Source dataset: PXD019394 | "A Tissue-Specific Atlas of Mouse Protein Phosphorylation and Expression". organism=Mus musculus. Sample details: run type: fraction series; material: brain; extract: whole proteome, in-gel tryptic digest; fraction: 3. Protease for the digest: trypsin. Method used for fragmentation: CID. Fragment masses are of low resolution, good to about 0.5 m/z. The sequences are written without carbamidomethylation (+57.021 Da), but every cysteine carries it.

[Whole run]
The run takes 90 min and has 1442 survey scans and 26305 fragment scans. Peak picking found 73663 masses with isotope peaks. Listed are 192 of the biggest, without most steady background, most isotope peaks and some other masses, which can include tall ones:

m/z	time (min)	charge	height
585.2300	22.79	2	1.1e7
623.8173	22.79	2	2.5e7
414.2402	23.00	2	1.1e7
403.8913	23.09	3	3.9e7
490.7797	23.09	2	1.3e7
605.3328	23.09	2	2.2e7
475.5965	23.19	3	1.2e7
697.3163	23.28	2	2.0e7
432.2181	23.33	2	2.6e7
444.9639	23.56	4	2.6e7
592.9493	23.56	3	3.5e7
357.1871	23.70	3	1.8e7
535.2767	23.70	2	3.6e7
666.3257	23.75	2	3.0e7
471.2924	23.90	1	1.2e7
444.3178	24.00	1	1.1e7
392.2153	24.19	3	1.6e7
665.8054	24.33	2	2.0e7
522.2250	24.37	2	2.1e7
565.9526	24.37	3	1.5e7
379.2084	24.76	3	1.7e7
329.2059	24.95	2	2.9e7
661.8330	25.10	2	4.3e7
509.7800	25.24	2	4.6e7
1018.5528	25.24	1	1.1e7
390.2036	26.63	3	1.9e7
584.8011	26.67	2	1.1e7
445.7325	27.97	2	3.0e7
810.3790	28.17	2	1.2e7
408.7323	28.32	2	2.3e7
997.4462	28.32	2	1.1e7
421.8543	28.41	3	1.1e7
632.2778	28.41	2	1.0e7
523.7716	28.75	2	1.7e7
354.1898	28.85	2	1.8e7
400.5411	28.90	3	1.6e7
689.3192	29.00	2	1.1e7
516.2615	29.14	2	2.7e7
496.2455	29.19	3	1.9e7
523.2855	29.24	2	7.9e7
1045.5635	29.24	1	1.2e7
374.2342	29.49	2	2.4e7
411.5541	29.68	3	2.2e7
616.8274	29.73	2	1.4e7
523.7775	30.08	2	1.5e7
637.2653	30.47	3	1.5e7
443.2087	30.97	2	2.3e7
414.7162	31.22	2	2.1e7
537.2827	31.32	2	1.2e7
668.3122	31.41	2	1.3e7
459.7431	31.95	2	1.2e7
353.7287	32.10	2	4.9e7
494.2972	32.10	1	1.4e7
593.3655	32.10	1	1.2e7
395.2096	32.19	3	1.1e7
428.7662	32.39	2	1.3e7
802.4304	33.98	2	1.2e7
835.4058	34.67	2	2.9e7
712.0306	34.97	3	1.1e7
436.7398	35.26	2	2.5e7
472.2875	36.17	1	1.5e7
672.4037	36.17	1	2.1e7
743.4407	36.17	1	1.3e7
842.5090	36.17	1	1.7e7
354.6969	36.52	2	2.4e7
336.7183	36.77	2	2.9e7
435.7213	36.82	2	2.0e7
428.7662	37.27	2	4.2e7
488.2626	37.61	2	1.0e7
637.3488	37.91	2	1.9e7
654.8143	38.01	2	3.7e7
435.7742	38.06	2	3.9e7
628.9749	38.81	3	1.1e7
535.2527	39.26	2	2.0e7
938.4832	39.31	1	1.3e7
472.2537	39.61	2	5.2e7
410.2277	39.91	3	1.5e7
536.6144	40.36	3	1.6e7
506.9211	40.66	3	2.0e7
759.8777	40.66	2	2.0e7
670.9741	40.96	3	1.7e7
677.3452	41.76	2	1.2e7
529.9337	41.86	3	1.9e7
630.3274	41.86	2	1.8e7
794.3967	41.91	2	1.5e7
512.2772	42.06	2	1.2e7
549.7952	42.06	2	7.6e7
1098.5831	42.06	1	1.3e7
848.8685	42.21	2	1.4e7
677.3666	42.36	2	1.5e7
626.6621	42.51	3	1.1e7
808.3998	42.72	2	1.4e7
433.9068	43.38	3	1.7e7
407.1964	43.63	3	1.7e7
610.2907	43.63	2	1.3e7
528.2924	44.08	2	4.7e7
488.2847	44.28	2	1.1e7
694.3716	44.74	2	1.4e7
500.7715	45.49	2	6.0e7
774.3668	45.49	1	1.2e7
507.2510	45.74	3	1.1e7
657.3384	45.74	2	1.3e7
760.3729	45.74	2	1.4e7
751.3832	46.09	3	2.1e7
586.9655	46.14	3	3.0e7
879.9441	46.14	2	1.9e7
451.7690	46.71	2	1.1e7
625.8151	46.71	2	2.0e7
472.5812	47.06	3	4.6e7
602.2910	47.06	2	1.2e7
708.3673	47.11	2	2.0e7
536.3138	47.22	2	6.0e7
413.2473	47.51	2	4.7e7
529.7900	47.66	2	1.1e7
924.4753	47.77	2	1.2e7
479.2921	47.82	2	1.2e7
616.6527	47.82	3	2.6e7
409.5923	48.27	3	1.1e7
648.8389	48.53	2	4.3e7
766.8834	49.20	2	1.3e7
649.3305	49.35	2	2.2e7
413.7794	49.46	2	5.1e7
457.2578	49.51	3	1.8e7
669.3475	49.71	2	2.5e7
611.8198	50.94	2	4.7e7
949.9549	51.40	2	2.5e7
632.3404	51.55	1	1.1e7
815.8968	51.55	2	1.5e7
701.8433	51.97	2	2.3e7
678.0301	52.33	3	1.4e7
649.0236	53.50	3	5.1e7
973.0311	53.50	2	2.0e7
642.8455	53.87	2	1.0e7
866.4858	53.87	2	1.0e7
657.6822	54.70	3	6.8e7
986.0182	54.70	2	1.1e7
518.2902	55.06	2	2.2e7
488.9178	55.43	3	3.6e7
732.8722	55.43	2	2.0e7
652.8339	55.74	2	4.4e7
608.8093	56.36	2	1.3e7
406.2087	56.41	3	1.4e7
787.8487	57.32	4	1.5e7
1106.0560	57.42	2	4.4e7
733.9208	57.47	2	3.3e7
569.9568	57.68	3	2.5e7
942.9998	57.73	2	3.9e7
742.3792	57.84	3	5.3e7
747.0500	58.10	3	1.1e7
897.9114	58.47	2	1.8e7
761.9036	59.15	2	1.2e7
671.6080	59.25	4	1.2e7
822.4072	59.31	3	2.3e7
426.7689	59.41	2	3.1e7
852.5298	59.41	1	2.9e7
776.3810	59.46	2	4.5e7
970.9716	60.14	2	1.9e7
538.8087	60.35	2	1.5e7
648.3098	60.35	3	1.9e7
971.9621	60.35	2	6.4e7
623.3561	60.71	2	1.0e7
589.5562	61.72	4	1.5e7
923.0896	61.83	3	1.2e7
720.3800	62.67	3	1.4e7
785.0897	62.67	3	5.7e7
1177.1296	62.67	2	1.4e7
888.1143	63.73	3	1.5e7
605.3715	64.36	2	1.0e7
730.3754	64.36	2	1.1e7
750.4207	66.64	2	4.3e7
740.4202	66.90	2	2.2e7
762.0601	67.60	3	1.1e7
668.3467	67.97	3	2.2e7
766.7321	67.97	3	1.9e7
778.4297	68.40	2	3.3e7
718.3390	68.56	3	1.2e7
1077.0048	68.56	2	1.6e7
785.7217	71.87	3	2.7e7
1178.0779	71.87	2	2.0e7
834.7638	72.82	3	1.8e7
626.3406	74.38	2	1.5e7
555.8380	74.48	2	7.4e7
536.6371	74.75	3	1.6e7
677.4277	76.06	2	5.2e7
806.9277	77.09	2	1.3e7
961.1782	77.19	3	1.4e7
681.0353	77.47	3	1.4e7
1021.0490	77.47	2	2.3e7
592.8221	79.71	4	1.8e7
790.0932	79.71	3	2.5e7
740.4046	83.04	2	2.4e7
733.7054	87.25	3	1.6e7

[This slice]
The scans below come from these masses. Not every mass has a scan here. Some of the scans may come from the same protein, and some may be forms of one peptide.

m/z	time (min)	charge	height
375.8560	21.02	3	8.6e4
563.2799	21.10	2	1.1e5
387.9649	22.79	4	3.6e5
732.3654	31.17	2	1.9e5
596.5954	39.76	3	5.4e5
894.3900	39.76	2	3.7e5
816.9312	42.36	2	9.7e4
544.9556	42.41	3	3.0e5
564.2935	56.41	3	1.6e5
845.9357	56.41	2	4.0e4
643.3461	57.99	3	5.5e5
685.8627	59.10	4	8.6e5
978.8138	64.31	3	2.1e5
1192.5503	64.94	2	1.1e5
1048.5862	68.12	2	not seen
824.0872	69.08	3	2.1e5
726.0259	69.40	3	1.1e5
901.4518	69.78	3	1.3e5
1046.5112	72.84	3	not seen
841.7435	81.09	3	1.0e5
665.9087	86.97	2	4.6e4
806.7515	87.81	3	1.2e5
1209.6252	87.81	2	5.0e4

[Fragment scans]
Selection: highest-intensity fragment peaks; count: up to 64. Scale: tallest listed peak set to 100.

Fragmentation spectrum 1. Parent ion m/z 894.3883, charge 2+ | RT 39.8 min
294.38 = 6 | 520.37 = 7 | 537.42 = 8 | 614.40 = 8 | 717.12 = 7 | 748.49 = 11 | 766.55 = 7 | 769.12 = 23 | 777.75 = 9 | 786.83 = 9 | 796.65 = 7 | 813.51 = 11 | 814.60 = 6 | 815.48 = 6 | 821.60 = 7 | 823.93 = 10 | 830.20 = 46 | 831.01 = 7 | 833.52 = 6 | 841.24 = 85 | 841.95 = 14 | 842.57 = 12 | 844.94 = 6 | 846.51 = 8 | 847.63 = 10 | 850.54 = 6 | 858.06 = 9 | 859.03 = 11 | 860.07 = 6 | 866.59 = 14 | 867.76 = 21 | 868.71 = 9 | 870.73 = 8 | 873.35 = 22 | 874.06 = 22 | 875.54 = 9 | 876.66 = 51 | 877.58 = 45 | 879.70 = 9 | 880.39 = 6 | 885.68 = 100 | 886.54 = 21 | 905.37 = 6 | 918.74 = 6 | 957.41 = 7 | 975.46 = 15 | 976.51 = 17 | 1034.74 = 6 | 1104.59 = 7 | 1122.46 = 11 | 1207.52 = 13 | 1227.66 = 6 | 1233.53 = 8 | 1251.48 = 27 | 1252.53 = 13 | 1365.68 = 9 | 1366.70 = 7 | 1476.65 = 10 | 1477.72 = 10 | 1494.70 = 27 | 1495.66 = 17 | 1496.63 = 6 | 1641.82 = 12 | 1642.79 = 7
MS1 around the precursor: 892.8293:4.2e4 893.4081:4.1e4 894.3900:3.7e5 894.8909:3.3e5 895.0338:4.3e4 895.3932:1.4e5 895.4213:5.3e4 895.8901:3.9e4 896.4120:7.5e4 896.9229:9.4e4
Identified fragments: 294.38 (y2) | 537.42 (y4) | 813.51 (y6) | 1227.66 (y9) | 614.40 (y9^2) | 786.83 (y12^2) | 830.20 (y13^2) | 846.51 (b7) | 975.46 (b8) | 1122.46 (b9) | 1251.48 (b10) | 1365.68 (b11) | 1494.70 (b12) | 1641.82 (b13) | 520.37 (y4-NH3) | 957.41 (b8-H2O) | 1104.59 (b9-H2O) | 1233.53 (b10-H2O) | 1476.65 (b12-H2O) | 1477.72 (b12-NH3) | 885.68 (precursor-H2O^2) | 814.60 (y6 13C) | 1252.53 (b10 13C) | 1366.70 (b11 13C) | 1495.66 (b12 13C) | 1642.79 (b13 13C)
Call: ESQSEREEFENEFK
Estimated probability: 99%
Protein: Serine/threonine-protein kinase MRCK alpha (Cdc42bpa, Q3UU96)

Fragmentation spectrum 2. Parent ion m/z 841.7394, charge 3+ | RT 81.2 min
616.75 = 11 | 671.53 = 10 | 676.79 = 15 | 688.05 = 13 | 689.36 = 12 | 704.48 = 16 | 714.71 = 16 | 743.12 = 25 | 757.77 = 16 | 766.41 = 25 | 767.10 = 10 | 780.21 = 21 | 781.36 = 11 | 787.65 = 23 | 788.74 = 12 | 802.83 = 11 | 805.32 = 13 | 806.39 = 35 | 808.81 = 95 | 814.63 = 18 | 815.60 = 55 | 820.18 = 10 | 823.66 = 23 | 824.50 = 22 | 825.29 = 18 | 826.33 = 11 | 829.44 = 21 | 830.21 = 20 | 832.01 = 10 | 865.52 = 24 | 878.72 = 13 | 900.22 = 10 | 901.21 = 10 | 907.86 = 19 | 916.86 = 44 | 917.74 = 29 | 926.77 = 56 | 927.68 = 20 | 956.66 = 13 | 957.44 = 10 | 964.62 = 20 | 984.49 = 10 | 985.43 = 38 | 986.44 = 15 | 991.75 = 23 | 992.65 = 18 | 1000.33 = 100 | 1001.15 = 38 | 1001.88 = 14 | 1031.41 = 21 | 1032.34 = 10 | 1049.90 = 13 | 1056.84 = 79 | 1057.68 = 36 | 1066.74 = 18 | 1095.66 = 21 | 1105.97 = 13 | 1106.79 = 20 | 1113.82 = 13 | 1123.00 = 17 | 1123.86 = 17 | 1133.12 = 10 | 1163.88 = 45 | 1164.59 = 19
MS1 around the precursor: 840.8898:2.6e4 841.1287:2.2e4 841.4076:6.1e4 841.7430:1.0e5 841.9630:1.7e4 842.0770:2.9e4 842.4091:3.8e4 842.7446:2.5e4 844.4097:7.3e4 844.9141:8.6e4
Identified fragments: 766.41 (y6) | 865.52 (y7) | 964.62 (y8) | 1095.66 (y9) | 926.77 (y15^2) | 1056.84 (y17^2) | 1106.79 (y18^2) | 1163.88 (y19^2) | 808.81 (y20^3) | 671.53 (b6)
Call: VPDVLFYDNVQ(deam)HMVVMEDMLK
Estimated probability: 50%
Could also be: VPDVLFYDNVQHMVVMEDMLK selected as M+1 [30%]; VPDVLFYDN(deam)VQHMVVMEDMLK [15%]
Protein: von Willebrand factor A domain-containing protein 8 (Vwa8, Q8CC88)

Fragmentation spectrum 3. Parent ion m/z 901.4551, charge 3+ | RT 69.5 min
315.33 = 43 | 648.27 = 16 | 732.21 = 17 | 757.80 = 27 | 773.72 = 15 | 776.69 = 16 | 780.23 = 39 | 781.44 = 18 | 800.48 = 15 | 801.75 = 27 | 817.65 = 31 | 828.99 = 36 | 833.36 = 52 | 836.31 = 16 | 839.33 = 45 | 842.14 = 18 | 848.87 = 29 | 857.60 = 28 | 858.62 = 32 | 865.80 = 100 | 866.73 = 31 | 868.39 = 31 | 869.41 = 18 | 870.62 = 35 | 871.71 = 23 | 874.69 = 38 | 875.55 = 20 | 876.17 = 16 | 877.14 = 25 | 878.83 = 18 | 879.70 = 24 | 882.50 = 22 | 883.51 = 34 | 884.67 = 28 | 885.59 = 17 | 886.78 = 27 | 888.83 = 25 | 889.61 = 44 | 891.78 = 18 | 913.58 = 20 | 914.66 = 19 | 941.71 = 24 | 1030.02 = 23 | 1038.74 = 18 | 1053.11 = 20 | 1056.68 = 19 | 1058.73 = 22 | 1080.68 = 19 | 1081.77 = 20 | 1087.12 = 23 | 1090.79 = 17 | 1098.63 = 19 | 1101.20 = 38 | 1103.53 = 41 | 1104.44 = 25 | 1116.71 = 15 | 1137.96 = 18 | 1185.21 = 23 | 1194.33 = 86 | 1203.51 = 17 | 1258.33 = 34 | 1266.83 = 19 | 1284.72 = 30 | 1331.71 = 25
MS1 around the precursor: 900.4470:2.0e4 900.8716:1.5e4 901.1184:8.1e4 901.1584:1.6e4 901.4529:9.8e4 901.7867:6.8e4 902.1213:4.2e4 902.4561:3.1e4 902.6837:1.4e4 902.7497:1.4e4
Identified fragments: 315.33 (y3) | 800.48 (y7) | 857.60 (y8) | 1116.71 (y11) | 1203.51 (y12) | 1258.33 (y25^2) | 886.78 (b9) | 1056.68 (b11) | 1284.72 (b13) | 1137.96 (b23^2) | 1194.33 (b24^2) | 1098.63 (y11-H2O) | 1038.74 (b11-H2O) | 1266.83 (b13-H2O) | 842.14 (b17-H2O^2) | 1185.21 (b24-H2O^2)
Call: SVPLTTASEAVEVTLSDSGGQEDLPAK selected as M+1
Estimated probability: 90%
Protein: Transforming acidic coiled-coil-containing protein 2 (Tacc2, Q9JJG0)

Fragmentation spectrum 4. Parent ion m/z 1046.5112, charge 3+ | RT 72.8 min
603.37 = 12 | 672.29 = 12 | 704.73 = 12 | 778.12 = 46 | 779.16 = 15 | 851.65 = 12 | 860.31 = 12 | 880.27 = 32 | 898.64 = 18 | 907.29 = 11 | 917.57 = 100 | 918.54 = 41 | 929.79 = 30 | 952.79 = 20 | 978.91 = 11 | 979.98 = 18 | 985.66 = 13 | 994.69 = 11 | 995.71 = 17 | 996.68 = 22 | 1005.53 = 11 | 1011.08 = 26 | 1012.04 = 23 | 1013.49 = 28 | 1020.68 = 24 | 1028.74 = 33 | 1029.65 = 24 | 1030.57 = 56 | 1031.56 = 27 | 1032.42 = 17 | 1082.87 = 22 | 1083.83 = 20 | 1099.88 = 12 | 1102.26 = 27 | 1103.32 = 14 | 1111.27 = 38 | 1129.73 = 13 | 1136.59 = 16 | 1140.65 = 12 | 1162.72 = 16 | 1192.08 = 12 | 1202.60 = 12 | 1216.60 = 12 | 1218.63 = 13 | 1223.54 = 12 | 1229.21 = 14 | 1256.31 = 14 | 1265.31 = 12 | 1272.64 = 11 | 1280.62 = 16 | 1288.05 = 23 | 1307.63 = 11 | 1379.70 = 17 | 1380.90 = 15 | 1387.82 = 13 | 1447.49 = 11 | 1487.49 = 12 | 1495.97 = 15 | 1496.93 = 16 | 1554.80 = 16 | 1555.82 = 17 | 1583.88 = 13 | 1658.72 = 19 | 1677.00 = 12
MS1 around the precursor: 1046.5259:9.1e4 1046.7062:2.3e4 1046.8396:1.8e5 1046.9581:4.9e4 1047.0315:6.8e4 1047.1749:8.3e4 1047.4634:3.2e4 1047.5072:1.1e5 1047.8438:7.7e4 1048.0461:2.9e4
Identified fragments: 995.71 (y8) | 1082.87 (y9) | 1554.80 (y13) | 778.12 (y13^2) | 851.65 (y14^2) | 880.27 (y15^2) | 929.79 (y16^2) | 1280.62 (b12) | 1379.70 (b13) | 1583.88 (b15) | 1028.74 (b19^2) | 1487.49 (b27-H2O^2) | 672.29 (b6 or y11^2) | 898.64 (y7 or b17^2) | 1380.90 (b13 13C) | 1555.82 (y13 13C)
Call: ILSDENSHATIVVGFPDLM(ox)SPSEVYSWK
Estimated probability: 90%
Protein: von Willebrand factor A domain-containing protein 8 (Vwa8, Q8CC88)

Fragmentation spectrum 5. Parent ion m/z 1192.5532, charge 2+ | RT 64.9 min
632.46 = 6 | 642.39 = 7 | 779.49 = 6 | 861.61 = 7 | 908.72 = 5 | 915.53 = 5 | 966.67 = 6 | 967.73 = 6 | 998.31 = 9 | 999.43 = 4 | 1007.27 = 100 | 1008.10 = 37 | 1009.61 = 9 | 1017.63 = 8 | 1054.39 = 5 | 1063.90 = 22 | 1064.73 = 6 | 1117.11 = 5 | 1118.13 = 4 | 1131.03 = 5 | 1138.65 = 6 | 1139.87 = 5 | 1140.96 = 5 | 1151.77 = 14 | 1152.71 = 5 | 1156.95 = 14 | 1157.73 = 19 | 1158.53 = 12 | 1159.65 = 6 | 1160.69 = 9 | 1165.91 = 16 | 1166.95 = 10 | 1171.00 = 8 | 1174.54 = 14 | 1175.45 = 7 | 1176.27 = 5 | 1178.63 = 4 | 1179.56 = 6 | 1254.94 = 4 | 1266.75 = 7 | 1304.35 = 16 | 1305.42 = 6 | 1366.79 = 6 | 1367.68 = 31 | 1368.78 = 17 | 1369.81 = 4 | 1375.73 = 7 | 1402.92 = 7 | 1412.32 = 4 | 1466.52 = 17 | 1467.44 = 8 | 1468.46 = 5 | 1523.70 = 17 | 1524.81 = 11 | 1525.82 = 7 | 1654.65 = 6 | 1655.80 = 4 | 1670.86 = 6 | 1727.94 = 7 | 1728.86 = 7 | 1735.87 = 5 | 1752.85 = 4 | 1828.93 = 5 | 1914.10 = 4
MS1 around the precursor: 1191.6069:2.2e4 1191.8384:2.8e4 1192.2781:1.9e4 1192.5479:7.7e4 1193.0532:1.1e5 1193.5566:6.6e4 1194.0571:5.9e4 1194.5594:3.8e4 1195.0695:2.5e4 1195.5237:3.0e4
Identified fragments: 632.46 (y5) | 779.49 (y6) | 1009.61 (y8) | 1138.65 (y9) | 1266.75 (y10) | 1367.68 (y11) | 1466.52 (y12) | 1523.70 (y13) | 1670.86 (y14) | 1727.94 (y15) | 1828.93 (y16) | 1007.27 (y18^2) | 1063.90 (y19^2) | 861.61 (b8) | 1017.63 (b10) | 1375.73 (b13) | 1752.85 (b16) | 998.31 (y18-H2O^2) | 1735.87 (b16-NH3) | 1368.78 (y11 13C) | 1467.44 (y12 13C) | 1524.81 (y13 13C) | 1728.86 (y15 13C)
Call: EELPSTGFGVTQETEFCIPDK
Estimated probability: 99%
Protein: von Willebrand factor A domain-containing protein 8 (Vwa8, Q8CC88)

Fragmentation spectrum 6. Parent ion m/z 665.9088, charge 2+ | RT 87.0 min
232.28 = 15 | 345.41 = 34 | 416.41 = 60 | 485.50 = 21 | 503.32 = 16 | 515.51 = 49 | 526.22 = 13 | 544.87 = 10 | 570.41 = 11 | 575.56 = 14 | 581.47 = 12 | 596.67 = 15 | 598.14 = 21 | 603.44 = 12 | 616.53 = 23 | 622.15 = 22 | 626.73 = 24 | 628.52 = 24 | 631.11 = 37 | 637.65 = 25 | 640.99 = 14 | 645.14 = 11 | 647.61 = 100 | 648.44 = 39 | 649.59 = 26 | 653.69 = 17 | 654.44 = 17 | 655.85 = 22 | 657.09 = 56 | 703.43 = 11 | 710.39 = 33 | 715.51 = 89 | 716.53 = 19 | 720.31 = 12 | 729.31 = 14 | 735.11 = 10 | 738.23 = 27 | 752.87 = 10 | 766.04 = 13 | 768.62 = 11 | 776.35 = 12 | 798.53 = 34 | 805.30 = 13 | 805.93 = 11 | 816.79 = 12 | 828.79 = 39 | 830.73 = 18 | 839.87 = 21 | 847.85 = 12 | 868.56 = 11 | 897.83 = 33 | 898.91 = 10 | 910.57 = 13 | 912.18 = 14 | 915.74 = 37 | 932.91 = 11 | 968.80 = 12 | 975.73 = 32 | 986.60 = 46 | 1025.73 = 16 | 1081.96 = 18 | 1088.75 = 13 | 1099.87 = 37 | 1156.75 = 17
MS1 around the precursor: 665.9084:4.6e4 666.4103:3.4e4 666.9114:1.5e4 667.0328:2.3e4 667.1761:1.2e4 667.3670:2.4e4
Identified fragments: 232.28 (y2) | 345.41 (y3) | 416.41 (y4) | 515.51 (y5) | 628.52 (y6) | 715.51 (y7) | 828.79 (y8) | 975.73 (y9) | 1088.75 (y10) | 503.32 (b4) | 616.53 (b5) | 703.43 (b6) | 915.74 (b8) | 986.60 (b9) | 1099.87 (b10) | 1156.75 (b11) | 485.50 (b4-H2O) | 968.80 (b9-H2O) | 657.09 (precursor-H2O^2) | 716.53 (y7 13C)
Call: EILFLSLVALGR
Estimated probability: 99%
Protein: DENN domain containing 4A (Dennd4a, E9Q8V6)

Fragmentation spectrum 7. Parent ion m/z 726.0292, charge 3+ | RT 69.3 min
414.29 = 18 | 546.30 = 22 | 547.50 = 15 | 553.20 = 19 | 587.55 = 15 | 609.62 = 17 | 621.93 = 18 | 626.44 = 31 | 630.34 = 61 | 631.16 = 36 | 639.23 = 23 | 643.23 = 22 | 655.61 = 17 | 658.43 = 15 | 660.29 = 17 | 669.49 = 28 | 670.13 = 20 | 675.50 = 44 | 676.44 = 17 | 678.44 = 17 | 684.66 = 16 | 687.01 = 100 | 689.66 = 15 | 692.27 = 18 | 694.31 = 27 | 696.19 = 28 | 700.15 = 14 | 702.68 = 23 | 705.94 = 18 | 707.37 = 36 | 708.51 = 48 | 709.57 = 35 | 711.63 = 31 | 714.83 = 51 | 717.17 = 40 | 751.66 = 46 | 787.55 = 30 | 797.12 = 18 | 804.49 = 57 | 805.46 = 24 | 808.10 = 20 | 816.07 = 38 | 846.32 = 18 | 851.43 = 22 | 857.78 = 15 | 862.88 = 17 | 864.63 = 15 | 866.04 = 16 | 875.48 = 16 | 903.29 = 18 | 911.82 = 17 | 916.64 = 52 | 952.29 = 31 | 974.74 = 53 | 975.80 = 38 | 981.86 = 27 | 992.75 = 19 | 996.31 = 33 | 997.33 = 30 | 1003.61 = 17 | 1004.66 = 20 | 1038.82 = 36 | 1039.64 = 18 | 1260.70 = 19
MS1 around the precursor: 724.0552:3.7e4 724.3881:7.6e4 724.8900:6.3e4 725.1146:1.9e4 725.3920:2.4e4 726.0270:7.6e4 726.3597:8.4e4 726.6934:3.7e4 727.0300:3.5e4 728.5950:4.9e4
Identified fragments: 546.30 (y5) | 675.50 (y6) | 804.49 (y7) | 587.55 (y10^2) | 708.51 (y12^2) | 1003.61 (b9) | 630.34 (b11^2) | 687.01 (b12^2) | 751.66 (b13^2) | 816.07 (b14^2) | 851.43 (b15^2) | 952.29 (b17^2) | 676.44 (y6 13C) | 805.46 (y7 13C)
Call: (pyro)-QVAEVNHLEQQLEEANSVR
Estimated probability: 90%
Protein: Serine/threonine-protein kinase MRCK alpha (Cdc42bpa, Q3UU96)

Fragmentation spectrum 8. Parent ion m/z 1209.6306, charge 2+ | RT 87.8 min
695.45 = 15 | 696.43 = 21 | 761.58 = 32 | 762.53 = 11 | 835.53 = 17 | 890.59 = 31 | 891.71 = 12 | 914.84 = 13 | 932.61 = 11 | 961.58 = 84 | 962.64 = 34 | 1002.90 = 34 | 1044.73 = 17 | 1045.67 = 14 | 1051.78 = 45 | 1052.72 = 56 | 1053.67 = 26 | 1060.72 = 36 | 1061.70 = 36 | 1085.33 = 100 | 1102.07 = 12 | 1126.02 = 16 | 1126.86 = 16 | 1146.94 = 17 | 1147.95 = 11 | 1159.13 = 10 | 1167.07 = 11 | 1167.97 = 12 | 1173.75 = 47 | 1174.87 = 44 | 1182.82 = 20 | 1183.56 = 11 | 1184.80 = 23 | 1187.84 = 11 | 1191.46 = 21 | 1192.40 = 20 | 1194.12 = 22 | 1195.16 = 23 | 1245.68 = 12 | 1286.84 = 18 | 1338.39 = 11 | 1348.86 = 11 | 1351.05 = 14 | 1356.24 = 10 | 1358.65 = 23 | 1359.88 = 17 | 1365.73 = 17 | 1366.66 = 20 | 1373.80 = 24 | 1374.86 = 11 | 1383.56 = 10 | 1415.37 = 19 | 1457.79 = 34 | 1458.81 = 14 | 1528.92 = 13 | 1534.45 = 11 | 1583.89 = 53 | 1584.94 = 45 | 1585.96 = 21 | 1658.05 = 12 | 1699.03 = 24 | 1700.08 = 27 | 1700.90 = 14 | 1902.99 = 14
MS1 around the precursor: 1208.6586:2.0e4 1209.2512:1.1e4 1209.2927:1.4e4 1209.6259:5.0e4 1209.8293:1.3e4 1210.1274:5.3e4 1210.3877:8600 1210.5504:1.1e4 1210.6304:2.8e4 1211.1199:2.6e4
Identified fragments: 761.58 (y6) | 890.59 (y7) | 961.58 (y8) | 1060.72 (y9) | 1173.75 (y10) | 1286.84 (y11) | 1373.80 (y12) | 1583.89 (y14) | 1699.03 (y15) | 1902.99 (y17) | 1002.90 (y18^2) | 1159.13 (y21^2) | 835.53 (b8) | 932.61 (b9) | 1245.68 (b12) | 1358.65 (b13) | 1457.79 (b14) | 1528.92 (b15) | 1658.05 (b16) | 762.53 (y6 13C) | 891.71 (y7 13C) | 962.64 (y8 13C) | 1174.87 (y10 13C) | 1374.86 (y12 13C) | 1458.81 (b14 13C) | 1584.94 (y14 13C) | 1700.08 (y15 13C)
Call: TDVVTGFDPLSLLVAETEQQQK
Estimated probability: 90%
Protein: DENN domain containing 4A (Dennd4a, E9Q8V6)

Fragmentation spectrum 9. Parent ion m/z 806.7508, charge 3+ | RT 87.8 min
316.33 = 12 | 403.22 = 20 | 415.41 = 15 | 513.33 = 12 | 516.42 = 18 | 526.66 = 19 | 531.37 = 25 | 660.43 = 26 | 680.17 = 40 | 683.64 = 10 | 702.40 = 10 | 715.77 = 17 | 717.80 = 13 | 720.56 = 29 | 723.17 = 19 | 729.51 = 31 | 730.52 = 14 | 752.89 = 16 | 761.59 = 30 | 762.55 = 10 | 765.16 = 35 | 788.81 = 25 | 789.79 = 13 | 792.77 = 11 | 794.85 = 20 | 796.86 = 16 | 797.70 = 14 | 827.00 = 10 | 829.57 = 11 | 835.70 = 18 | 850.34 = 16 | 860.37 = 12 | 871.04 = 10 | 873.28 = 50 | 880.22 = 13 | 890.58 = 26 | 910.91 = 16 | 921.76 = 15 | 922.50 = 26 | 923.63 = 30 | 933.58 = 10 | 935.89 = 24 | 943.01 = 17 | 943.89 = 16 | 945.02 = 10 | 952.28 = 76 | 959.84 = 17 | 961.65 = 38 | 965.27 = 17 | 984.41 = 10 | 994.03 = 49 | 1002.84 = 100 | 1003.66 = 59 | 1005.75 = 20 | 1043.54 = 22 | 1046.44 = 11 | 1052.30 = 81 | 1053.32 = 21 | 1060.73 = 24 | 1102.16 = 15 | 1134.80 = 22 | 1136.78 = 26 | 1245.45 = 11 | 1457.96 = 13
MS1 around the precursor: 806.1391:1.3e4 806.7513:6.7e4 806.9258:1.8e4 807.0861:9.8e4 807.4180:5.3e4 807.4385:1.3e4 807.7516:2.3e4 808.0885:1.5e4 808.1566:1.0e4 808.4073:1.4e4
The same neutral mass as scan 8, at another charge and at about the same time. Recurring here: that scan's b8, b14, y6, y7, y8, y9 and y18^2.
Identified fragments: 531.37 (y4) | 660.43 (y5) | 761.59 (y6) | 890.58 (y7) | 961.65 (y8) | 1060.73 (y9) | 792.77 (y14^2) | 850.34 (y15^2) | 923.63 (y16^2) | 952.28 (y17^2) | 1002.84 (y18^2) | 1052.30 (y19^2) | 316.33 (b3) | 415.41 (b4) | 516.42 (b5) | 720.56 (b7) | 835.70 (b8) | 680.17 (b13^2) | 1457.96 (b14) | 729.51 (b14^2) | 765.16 (b15^2) | 829.57 (b16^2) | 880.22 (b17^2) | 1136.78 (b21^2) | 935.89 (b18-H2O^2) | 762.55 (y6 13C)
Call: TDVVTGFDPLSLLVAETEQQQK
Estimated probability: 99%
Protein: DENN domain containing 4A (Dennd4a, E9Q8V6)

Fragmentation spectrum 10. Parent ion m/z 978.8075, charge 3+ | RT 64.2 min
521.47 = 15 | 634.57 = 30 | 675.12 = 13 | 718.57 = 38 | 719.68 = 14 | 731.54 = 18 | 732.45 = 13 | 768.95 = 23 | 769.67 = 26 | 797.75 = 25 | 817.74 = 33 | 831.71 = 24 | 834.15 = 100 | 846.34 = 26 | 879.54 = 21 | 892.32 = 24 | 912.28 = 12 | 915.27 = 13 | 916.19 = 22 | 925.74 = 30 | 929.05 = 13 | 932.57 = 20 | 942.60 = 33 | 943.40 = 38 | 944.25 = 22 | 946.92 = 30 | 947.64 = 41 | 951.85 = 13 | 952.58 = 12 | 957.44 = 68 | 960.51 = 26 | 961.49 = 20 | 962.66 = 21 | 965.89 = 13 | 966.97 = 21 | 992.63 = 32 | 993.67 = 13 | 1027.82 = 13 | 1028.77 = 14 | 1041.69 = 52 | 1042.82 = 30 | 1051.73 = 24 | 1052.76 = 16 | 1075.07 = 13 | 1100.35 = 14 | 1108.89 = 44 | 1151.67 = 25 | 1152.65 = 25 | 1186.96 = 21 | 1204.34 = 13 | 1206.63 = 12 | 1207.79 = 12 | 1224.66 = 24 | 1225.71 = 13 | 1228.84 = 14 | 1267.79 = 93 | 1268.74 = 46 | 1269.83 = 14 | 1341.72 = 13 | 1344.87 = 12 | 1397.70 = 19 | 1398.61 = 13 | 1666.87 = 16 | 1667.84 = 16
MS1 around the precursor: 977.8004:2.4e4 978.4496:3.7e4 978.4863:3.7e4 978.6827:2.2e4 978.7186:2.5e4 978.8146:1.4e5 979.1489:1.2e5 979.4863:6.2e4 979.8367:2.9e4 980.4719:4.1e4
Identified fragments: 718.57 (y7) | 831.71 (y8) | 1041.69 (y10) | 521.47 (y10^2) | 1267.79 (y12) | 634.57 (y12^2) | 768.95 (y15^2) | 797.75 (y16^2) | 1341.72 (b12) | 834.15 (b16^2) | 947.64 (b18^2) | 1108.89 (b21^2) | 1100.35 (b21-H2O^2) | 1228.84 (b24-H2O^2) | 719.68 (y7 13C) | 1042.82 (y10 13C) | 1268.74 (y12 13C)
Call: GCHN(deam)SPLLLCTSGPGDPEPLLGTVSQAR
Estimated probability: 35%
Could also be: GCHNSPLLLCTSGPGDPEPLLGTVSQAR selected as M+1 [20%]
A deamidated peptide is hard to tell from a heavier isotope of the unmodified one.
Protein: Serine/threonine-protein kinase SIK3 (Sik3, Q6P4S6), if the peptide is right

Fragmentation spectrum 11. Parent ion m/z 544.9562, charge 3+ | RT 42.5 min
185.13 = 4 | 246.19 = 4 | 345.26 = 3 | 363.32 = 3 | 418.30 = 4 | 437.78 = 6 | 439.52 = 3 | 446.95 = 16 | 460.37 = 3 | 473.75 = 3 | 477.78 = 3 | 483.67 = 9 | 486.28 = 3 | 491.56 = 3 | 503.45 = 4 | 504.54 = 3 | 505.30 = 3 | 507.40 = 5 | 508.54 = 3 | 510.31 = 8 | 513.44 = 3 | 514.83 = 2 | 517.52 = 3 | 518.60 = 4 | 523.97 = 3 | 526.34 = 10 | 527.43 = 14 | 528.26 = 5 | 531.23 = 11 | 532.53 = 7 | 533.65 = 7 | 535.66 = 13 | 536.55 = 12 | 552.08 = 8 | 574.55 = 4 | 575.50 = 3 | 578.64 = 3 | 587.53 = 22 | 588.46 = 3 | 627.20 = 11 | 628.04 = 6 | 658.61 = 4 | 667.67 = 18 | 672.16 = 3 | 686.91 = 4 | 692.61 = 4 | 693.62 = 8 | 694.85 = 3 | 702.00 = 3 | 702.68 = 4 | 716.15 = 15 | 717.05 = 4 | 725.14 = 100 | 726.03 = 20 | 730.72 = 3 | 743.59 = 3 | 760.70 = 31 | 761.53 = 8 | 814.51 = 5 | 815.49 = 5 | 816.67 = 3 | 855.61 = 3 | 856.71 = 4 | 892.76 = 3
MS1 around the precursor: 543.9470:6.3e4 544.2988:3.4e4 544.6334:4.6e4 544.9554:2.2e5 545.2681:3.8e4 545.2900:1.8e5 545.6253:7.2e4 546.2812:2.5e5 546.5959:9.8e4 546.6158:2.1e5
Identified fragments: 486.28 (y4) | 446.95 (y8^2) | 552.08 (y10^2) | 667.67 (y12^2) | 725.14 (y13^2) | 483.67 (y13^3) | 760.70 (y14^2) | 185.13 (b2) | 531.23 (b5) | 716.15 (y13-H2O^2) | 587.53 (y11^2 or y5)
Call: IADCAPLPAHTPTLR
Estimated probability: 99%
Protein: Serine/threonine-protein kinase MRCK alpha (Cdc42bpa, Q3UU96)

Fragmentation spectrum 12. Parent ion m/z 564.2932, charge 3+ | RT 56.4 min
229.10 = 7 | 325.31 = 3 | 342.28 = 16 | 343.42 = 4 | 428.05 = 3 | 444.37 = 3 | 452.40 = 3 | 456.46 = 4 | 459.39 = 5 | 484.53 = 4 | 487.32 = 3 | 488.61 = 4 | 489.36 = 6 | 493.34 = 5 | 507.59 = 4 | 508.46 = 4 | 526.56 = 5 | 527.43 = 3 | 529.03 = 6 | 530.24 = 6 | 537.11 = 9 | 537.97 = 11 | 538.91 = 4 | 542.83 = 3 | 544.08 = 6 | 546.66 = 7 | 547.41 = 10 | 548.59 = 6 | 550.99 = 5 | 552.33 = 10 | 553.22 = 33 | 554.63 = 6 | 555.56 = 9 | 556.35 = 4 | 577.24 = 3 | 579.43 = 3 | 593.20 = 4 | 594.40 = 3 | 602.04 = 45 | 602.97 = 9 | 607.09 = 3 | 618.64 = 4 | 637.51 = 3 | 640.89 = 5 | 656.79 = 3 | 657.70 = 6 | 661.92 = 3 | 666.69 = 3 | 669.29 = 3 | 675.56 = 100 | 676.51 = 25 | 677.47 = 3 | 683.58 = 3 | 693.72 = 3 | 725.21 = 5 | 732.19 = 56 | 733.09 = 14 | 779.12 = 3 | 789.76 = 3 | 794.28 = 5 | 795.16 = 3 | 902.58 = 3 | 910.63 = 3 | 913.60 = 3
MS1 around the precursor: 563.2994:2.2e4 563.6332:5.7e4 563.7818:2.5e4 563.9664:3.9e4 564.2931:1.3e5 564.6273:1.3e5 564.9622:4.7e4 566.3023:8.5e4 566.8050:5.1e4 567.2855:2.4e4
Identified fragments: 487.32 (y4) | 537.11 (y9^2) | 602.04 (y10^2) | 675.56 (y11^2) | 732.19 (y12^2) | 342.28 (b3) | 489.36 (b4)
Call: NNLFERPEGFLQAR
Estimated probability: 99%
Protein: DENN domain containing 4A (Dennd4a, E9Q8V6)

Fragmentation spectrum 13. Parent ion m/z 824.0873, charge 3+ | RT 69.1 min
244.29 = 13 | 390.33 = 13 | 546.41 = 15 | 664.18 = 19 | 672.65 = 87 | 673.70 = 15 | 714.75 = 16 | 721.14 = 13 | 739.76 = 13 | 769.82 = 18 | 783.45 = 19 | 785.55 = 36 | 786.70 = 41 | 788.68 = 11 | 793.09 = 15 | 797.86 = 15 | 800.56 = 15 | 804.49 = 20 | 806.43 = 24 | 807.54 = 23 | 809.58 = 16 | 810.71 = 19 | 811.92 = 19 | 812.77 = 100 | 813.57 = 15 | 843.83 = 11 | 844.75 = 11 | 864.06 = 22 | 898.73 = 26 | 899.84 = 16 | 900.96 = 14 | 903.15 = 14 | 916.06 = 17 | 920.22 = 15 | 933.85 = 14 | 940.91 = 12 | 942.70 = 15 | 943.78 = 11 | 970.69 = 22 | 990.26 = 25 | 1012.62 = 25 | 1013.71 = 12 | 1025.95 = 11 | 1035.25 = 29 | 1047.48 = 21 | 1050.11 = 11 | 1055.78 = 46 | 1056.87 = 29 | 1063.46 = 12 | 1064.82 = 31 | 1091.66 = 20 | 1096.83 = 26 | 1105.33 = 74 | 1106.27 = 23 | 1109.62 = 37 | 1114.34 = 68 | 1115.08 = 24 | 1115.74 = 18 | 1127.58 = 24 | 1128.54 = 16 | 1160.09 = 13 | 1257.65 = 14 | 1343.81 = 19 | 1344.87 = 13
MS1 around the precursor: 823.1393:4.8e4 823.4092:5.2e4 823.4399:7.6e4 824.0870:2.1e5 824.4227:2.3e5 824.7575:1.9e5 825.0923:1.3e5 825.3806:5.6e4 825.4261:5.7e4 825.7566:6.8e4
Identified fragments: 244.29 (y2) | 785.55 (y7) | 898.73 (y8) | 1012.62 (y9) | 1343.81 (y12) | 672.65 (y12^2) | 920.22 (y17^2) | 970.69 (y18^2) | 1035.25 (y19^2) | 1127.58 (b11) | 786.70 (b15^2) | 843.83 (b16^2) | 1064.82 (b20^2) | 1114.34 (b21^2) | 1109.62 (b11-H2O) | 942.70 (b18-H2O^2) | 1055.78 (b20-H2O^2) | 1105.33 (b21-H2O^2) | 899.84 (y8 13C) | 1013.71 (y9 13C) | 1128.54 (b11 13C) | 1344.87 (y12 13C)
Call: EGSQETLAHSSPSFNLDTLLVPK
Estimated probability: 99%
Protein: DENN domain containing 4A (Dennd4a, E9Q8V6)

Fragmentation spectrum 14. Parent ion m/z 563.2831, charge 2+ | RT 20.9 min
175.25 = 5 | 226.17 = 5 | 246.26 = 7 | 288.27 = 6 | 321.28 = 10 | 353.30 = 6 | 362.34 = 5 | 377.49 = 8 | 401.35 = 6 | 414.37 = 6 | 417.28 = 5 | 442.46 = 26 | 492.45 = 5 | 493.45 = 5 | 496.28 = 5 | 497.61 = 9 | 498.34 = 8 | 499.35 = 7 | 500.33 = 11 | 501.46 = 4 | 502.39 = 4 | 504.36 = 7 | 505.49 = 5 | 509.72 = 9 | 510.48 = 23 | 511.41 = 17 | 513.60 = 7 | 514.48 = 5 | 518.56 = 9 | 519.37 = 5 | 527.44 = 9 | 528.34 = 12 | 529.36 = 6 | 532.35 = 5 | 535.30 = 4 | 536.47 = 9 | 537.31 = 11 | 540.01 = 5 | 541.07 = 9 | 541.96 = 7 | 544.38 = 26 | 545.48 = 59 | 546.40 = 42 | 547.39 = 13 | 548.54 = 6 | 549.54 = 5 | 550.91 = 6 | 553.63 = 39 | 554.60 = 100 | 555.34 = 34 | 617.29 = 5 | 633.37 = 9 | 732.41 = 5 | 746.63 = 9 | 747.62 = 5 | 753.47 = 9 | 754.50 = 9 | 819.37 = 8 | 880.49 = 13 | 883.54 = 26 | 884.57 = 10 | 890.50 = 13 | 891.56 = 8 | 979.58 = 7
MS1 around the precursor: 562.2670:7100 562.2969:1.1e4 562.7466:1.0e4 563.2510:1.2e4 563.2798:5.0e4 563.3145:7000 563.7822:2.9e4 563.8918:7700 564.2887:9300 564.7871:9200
Identified fragments: 246.26 (y2) | 504.36 (y4) | 633.37 (y5) | 746.63 (y6) | 883.54 (y7) | 442.46 (y7^2) | 493.45 (b4) | 880.49 (b7) | 979.58 (b8) | 226.17 (b2-NH3) | 362.34 (b3-H2O) | 554.60 (precursor-H2O^2) | 747.62 (y6 13C) | 884.57 (y7 13C)
Call: NQHLEEEVK
Estimated probability: 98%
Protein: Serine/threonine-protein kinase MRCK alpha (Cdc42bpa, Q3UU96)

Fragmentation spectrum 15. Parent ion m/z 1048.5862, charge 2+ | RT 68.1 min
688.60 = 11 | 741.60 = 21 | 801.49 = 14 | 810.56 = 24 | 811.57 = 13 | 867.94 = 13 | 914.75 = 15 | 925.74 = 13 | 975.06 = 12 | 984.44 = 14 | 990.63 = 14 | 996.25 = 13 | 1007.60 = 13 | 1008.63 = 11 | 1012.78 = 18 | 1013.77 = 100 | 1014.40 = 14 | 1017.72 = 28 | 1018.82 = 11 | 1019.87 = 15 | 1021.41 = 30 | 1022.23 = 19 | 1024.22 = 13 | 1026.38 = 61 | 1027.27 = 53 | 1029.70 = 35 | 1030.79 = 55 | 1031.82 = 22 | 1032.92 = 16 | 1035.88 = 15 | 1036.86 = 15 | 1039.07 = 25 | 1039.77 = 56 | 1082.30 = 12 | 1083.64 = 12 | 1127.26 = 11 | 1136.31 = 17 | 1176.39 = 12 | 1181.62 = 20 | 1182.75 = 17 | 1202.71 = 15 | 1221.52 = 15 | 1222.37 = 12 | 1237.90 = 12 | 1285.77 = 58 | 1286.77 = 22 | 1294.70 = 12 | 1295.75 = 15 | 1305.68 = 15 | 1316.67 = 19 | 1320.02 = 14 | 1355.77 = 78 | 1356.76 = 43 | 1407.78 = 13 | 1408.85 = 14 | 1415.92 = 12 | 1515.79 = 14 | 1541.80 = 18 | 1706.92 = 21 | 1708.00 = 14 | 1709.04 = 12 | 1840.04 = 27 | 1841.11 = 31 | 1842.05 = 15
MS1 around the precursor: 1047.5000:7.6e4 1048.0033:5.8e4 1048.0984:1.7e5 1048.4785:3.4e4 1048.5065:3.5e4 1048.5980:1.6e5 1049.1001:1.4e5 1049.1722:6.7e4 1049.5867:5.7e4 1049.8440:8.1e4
Identified fragments: 688.60 (y6) | 801.49 (y7) | 914.75 (y8) | 1029.70 (y9) | 1415.92 (y13) | 1841.11 (y17) | 810.56 (b7) | 1295.75 (b12) | 1408.85 (b13) | 1039.77 (precursor-H2O^2) | 811.57 (b7 13C) | 1842.05 (y17 13C)
Call: VRPLNTEGSLN(deam)LLGLETIR
Estimated probability: 80%
Could also be: VRPLN(deam)TEGSLNLLGLETIR [10%]; VRPLNTEGSLNLLGLETIR selected as M+1 [5%]
Protein: Serine/threonine-protein kinase MRCK alpha (Cdc42bpa, Q3UU96)

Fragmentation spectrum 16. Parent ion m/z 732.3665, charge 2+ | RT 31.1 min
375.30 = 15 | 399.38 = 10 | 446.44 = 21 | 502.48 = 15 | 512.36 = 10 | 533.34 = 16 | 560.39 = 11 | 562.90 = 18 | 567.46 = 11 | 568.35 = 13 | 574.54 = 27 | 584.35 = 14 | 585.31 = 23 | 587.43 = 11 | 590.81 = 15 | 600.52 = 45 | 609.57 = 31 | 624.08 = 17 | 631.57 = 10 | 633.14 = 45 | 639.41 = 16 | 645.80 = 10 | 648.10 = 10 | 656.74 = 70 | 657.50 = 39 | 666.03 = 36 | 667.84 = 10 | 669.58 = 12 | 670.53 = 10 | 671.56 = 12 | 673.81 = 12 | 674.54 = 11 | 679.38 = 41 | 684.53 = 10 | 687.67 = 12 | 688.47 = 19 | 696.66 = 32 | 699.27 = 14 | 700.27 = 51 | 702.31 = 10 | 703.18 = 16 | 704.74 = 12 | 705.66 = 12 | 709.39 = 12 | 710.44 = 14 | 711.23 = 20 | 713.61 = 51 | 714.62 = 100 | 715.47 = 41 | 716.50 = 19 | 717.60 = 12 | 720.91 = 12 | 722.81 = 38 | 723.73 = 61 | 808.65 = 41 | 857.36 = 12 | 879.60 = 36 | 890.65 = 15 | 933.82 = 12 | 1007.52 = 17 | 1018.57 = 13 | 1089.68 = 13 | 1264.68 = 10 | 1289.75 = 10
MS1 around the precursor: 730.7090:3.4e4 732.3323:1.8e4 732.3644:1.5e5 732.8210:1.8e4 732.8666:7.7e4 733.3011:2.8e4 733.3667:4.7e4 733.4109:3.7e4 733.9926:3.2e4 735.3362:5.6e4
Identified fragments: 375.30 (y3) | 446.44 (y4) | 574.54 (y5) | 808.65 (y7) | 879.60 (y8) | 1007.52 (y9) | 1264.68 (y11) | 633.14 (y11^2) | 585.31 (b5) | 890.65 (b8) | 1018.57 (b9) | 1089.68 (b10) | 1289.75 (b12) | 567.46 (b5-H2O) | 568.35 (b5-NH3) | 639.41 (b6-NH3) | 709.39 (b7-H2O) | 710.44 (b7-NH3) | 723.73 (precursor-H2O^2)
Call: AQQEQAAYQASLR
Estimated probability: 99%
Protein: Transforming acidic coiled-coil-containing protein 2 (Tacc2, Q9JJG0)

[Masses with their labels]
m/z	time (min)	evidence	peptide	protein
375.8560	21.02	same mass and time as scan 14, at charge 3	NQHLEEEVK	Cdc42bpa
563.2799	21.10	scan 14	NQHLEEEVK	Cdc42bpa
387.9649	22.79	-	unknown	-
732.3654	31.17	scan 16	AQQEQAAYQASLR	Tacc2
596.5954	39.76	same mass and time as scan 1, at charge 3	ESQSEREEFENEFK	Cdc42bpa
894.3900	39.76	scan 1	ESQSEREEFENEFK	Cdc42bpa
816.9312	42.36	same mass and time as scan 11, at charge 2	IADCAPLPAHTPTLR	Cdc42bpa
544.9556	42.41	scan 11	IADCAPLPAHTPTLR	Cdc42bpa
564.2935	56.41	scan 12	NNLFERPEGFLQAR	Dennd4a
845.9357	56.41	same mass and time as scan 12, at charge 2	NNLFERPEGFLQAR	Dennd4a
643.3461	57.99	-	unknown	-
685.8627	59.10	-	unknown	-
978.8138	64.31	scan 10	GCHN(deam)SPLLLCTSGPGDPEPLLGTVSQAR (only a guess)	Sik3, if the peptide is right
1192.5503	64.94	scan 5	EELPSTGFGVTQETEFCIPDK	Vwa8
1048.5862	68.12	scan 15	VRPLNTEGSLN(deam)LLGLETIR (modification uncertain)	Cdc42bpa
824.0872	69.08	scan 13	EGSQETLAHSSPSFNLDTLLVPK	Dennd4a
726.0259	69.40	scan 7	(pyro)-QVAEVNHLEQQLEEANSVR	Cdc42bpa
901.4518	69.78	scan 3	SVPLTTASEAVEVTLSDSGGQEDLPAK selected as M+1	Tacc2
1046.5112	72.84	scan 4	ILSDENSHATIVVGFPDLM(ox)SPSEVYSWK	Vwa8
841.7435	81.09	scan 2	VPDVLFYDNVQ(deam)HMVVMEDMLK (modification uncertain)	Vwa8
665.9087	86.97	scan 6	EILFLSLVALGR	Dennd4a
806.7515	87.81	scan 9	TDVVTGFDPLSLLVAETEQQQK	Dennd4a
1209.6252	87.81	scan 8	TDVVTGFDPLSLLVAETEQQQK	Dennd4a

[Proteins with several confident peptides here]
- Scans 1, 7, 11, 14 and 15: 5 peptides of Serine/threonine-protein kinase MRCK alpha (Cdc42bpa, Q3UU96). These scans cover residues 502-520, 749-762, 797-805, 969-983 and 1476-1494 of its 1719 residues.
- Scans 2, 4 and 5: 3 peptides of von Willebrand factor A domain-containing protein 8 (Vwa8, Q8CC88). These scans cover residues 748-768, 1313-1333 and 1358-1385 of its 1905 residues.
- Scans 3 and 16: 2 peptides of Transforming acidic coiled-coil-containing protein 2 (Tacc2, Q9JJG0). These scans cover residues 426-452 and 1100-1112 of its 1149 residues.
- Scans 6, 8, 9, 12 and 13: 4 peptides of DENN domain containing 4A (Dennd4a, E9Q8V6). These scans cover residues 706-719, 1161-1182, 1294-1316 and 1808-1819 of its 1869 residues.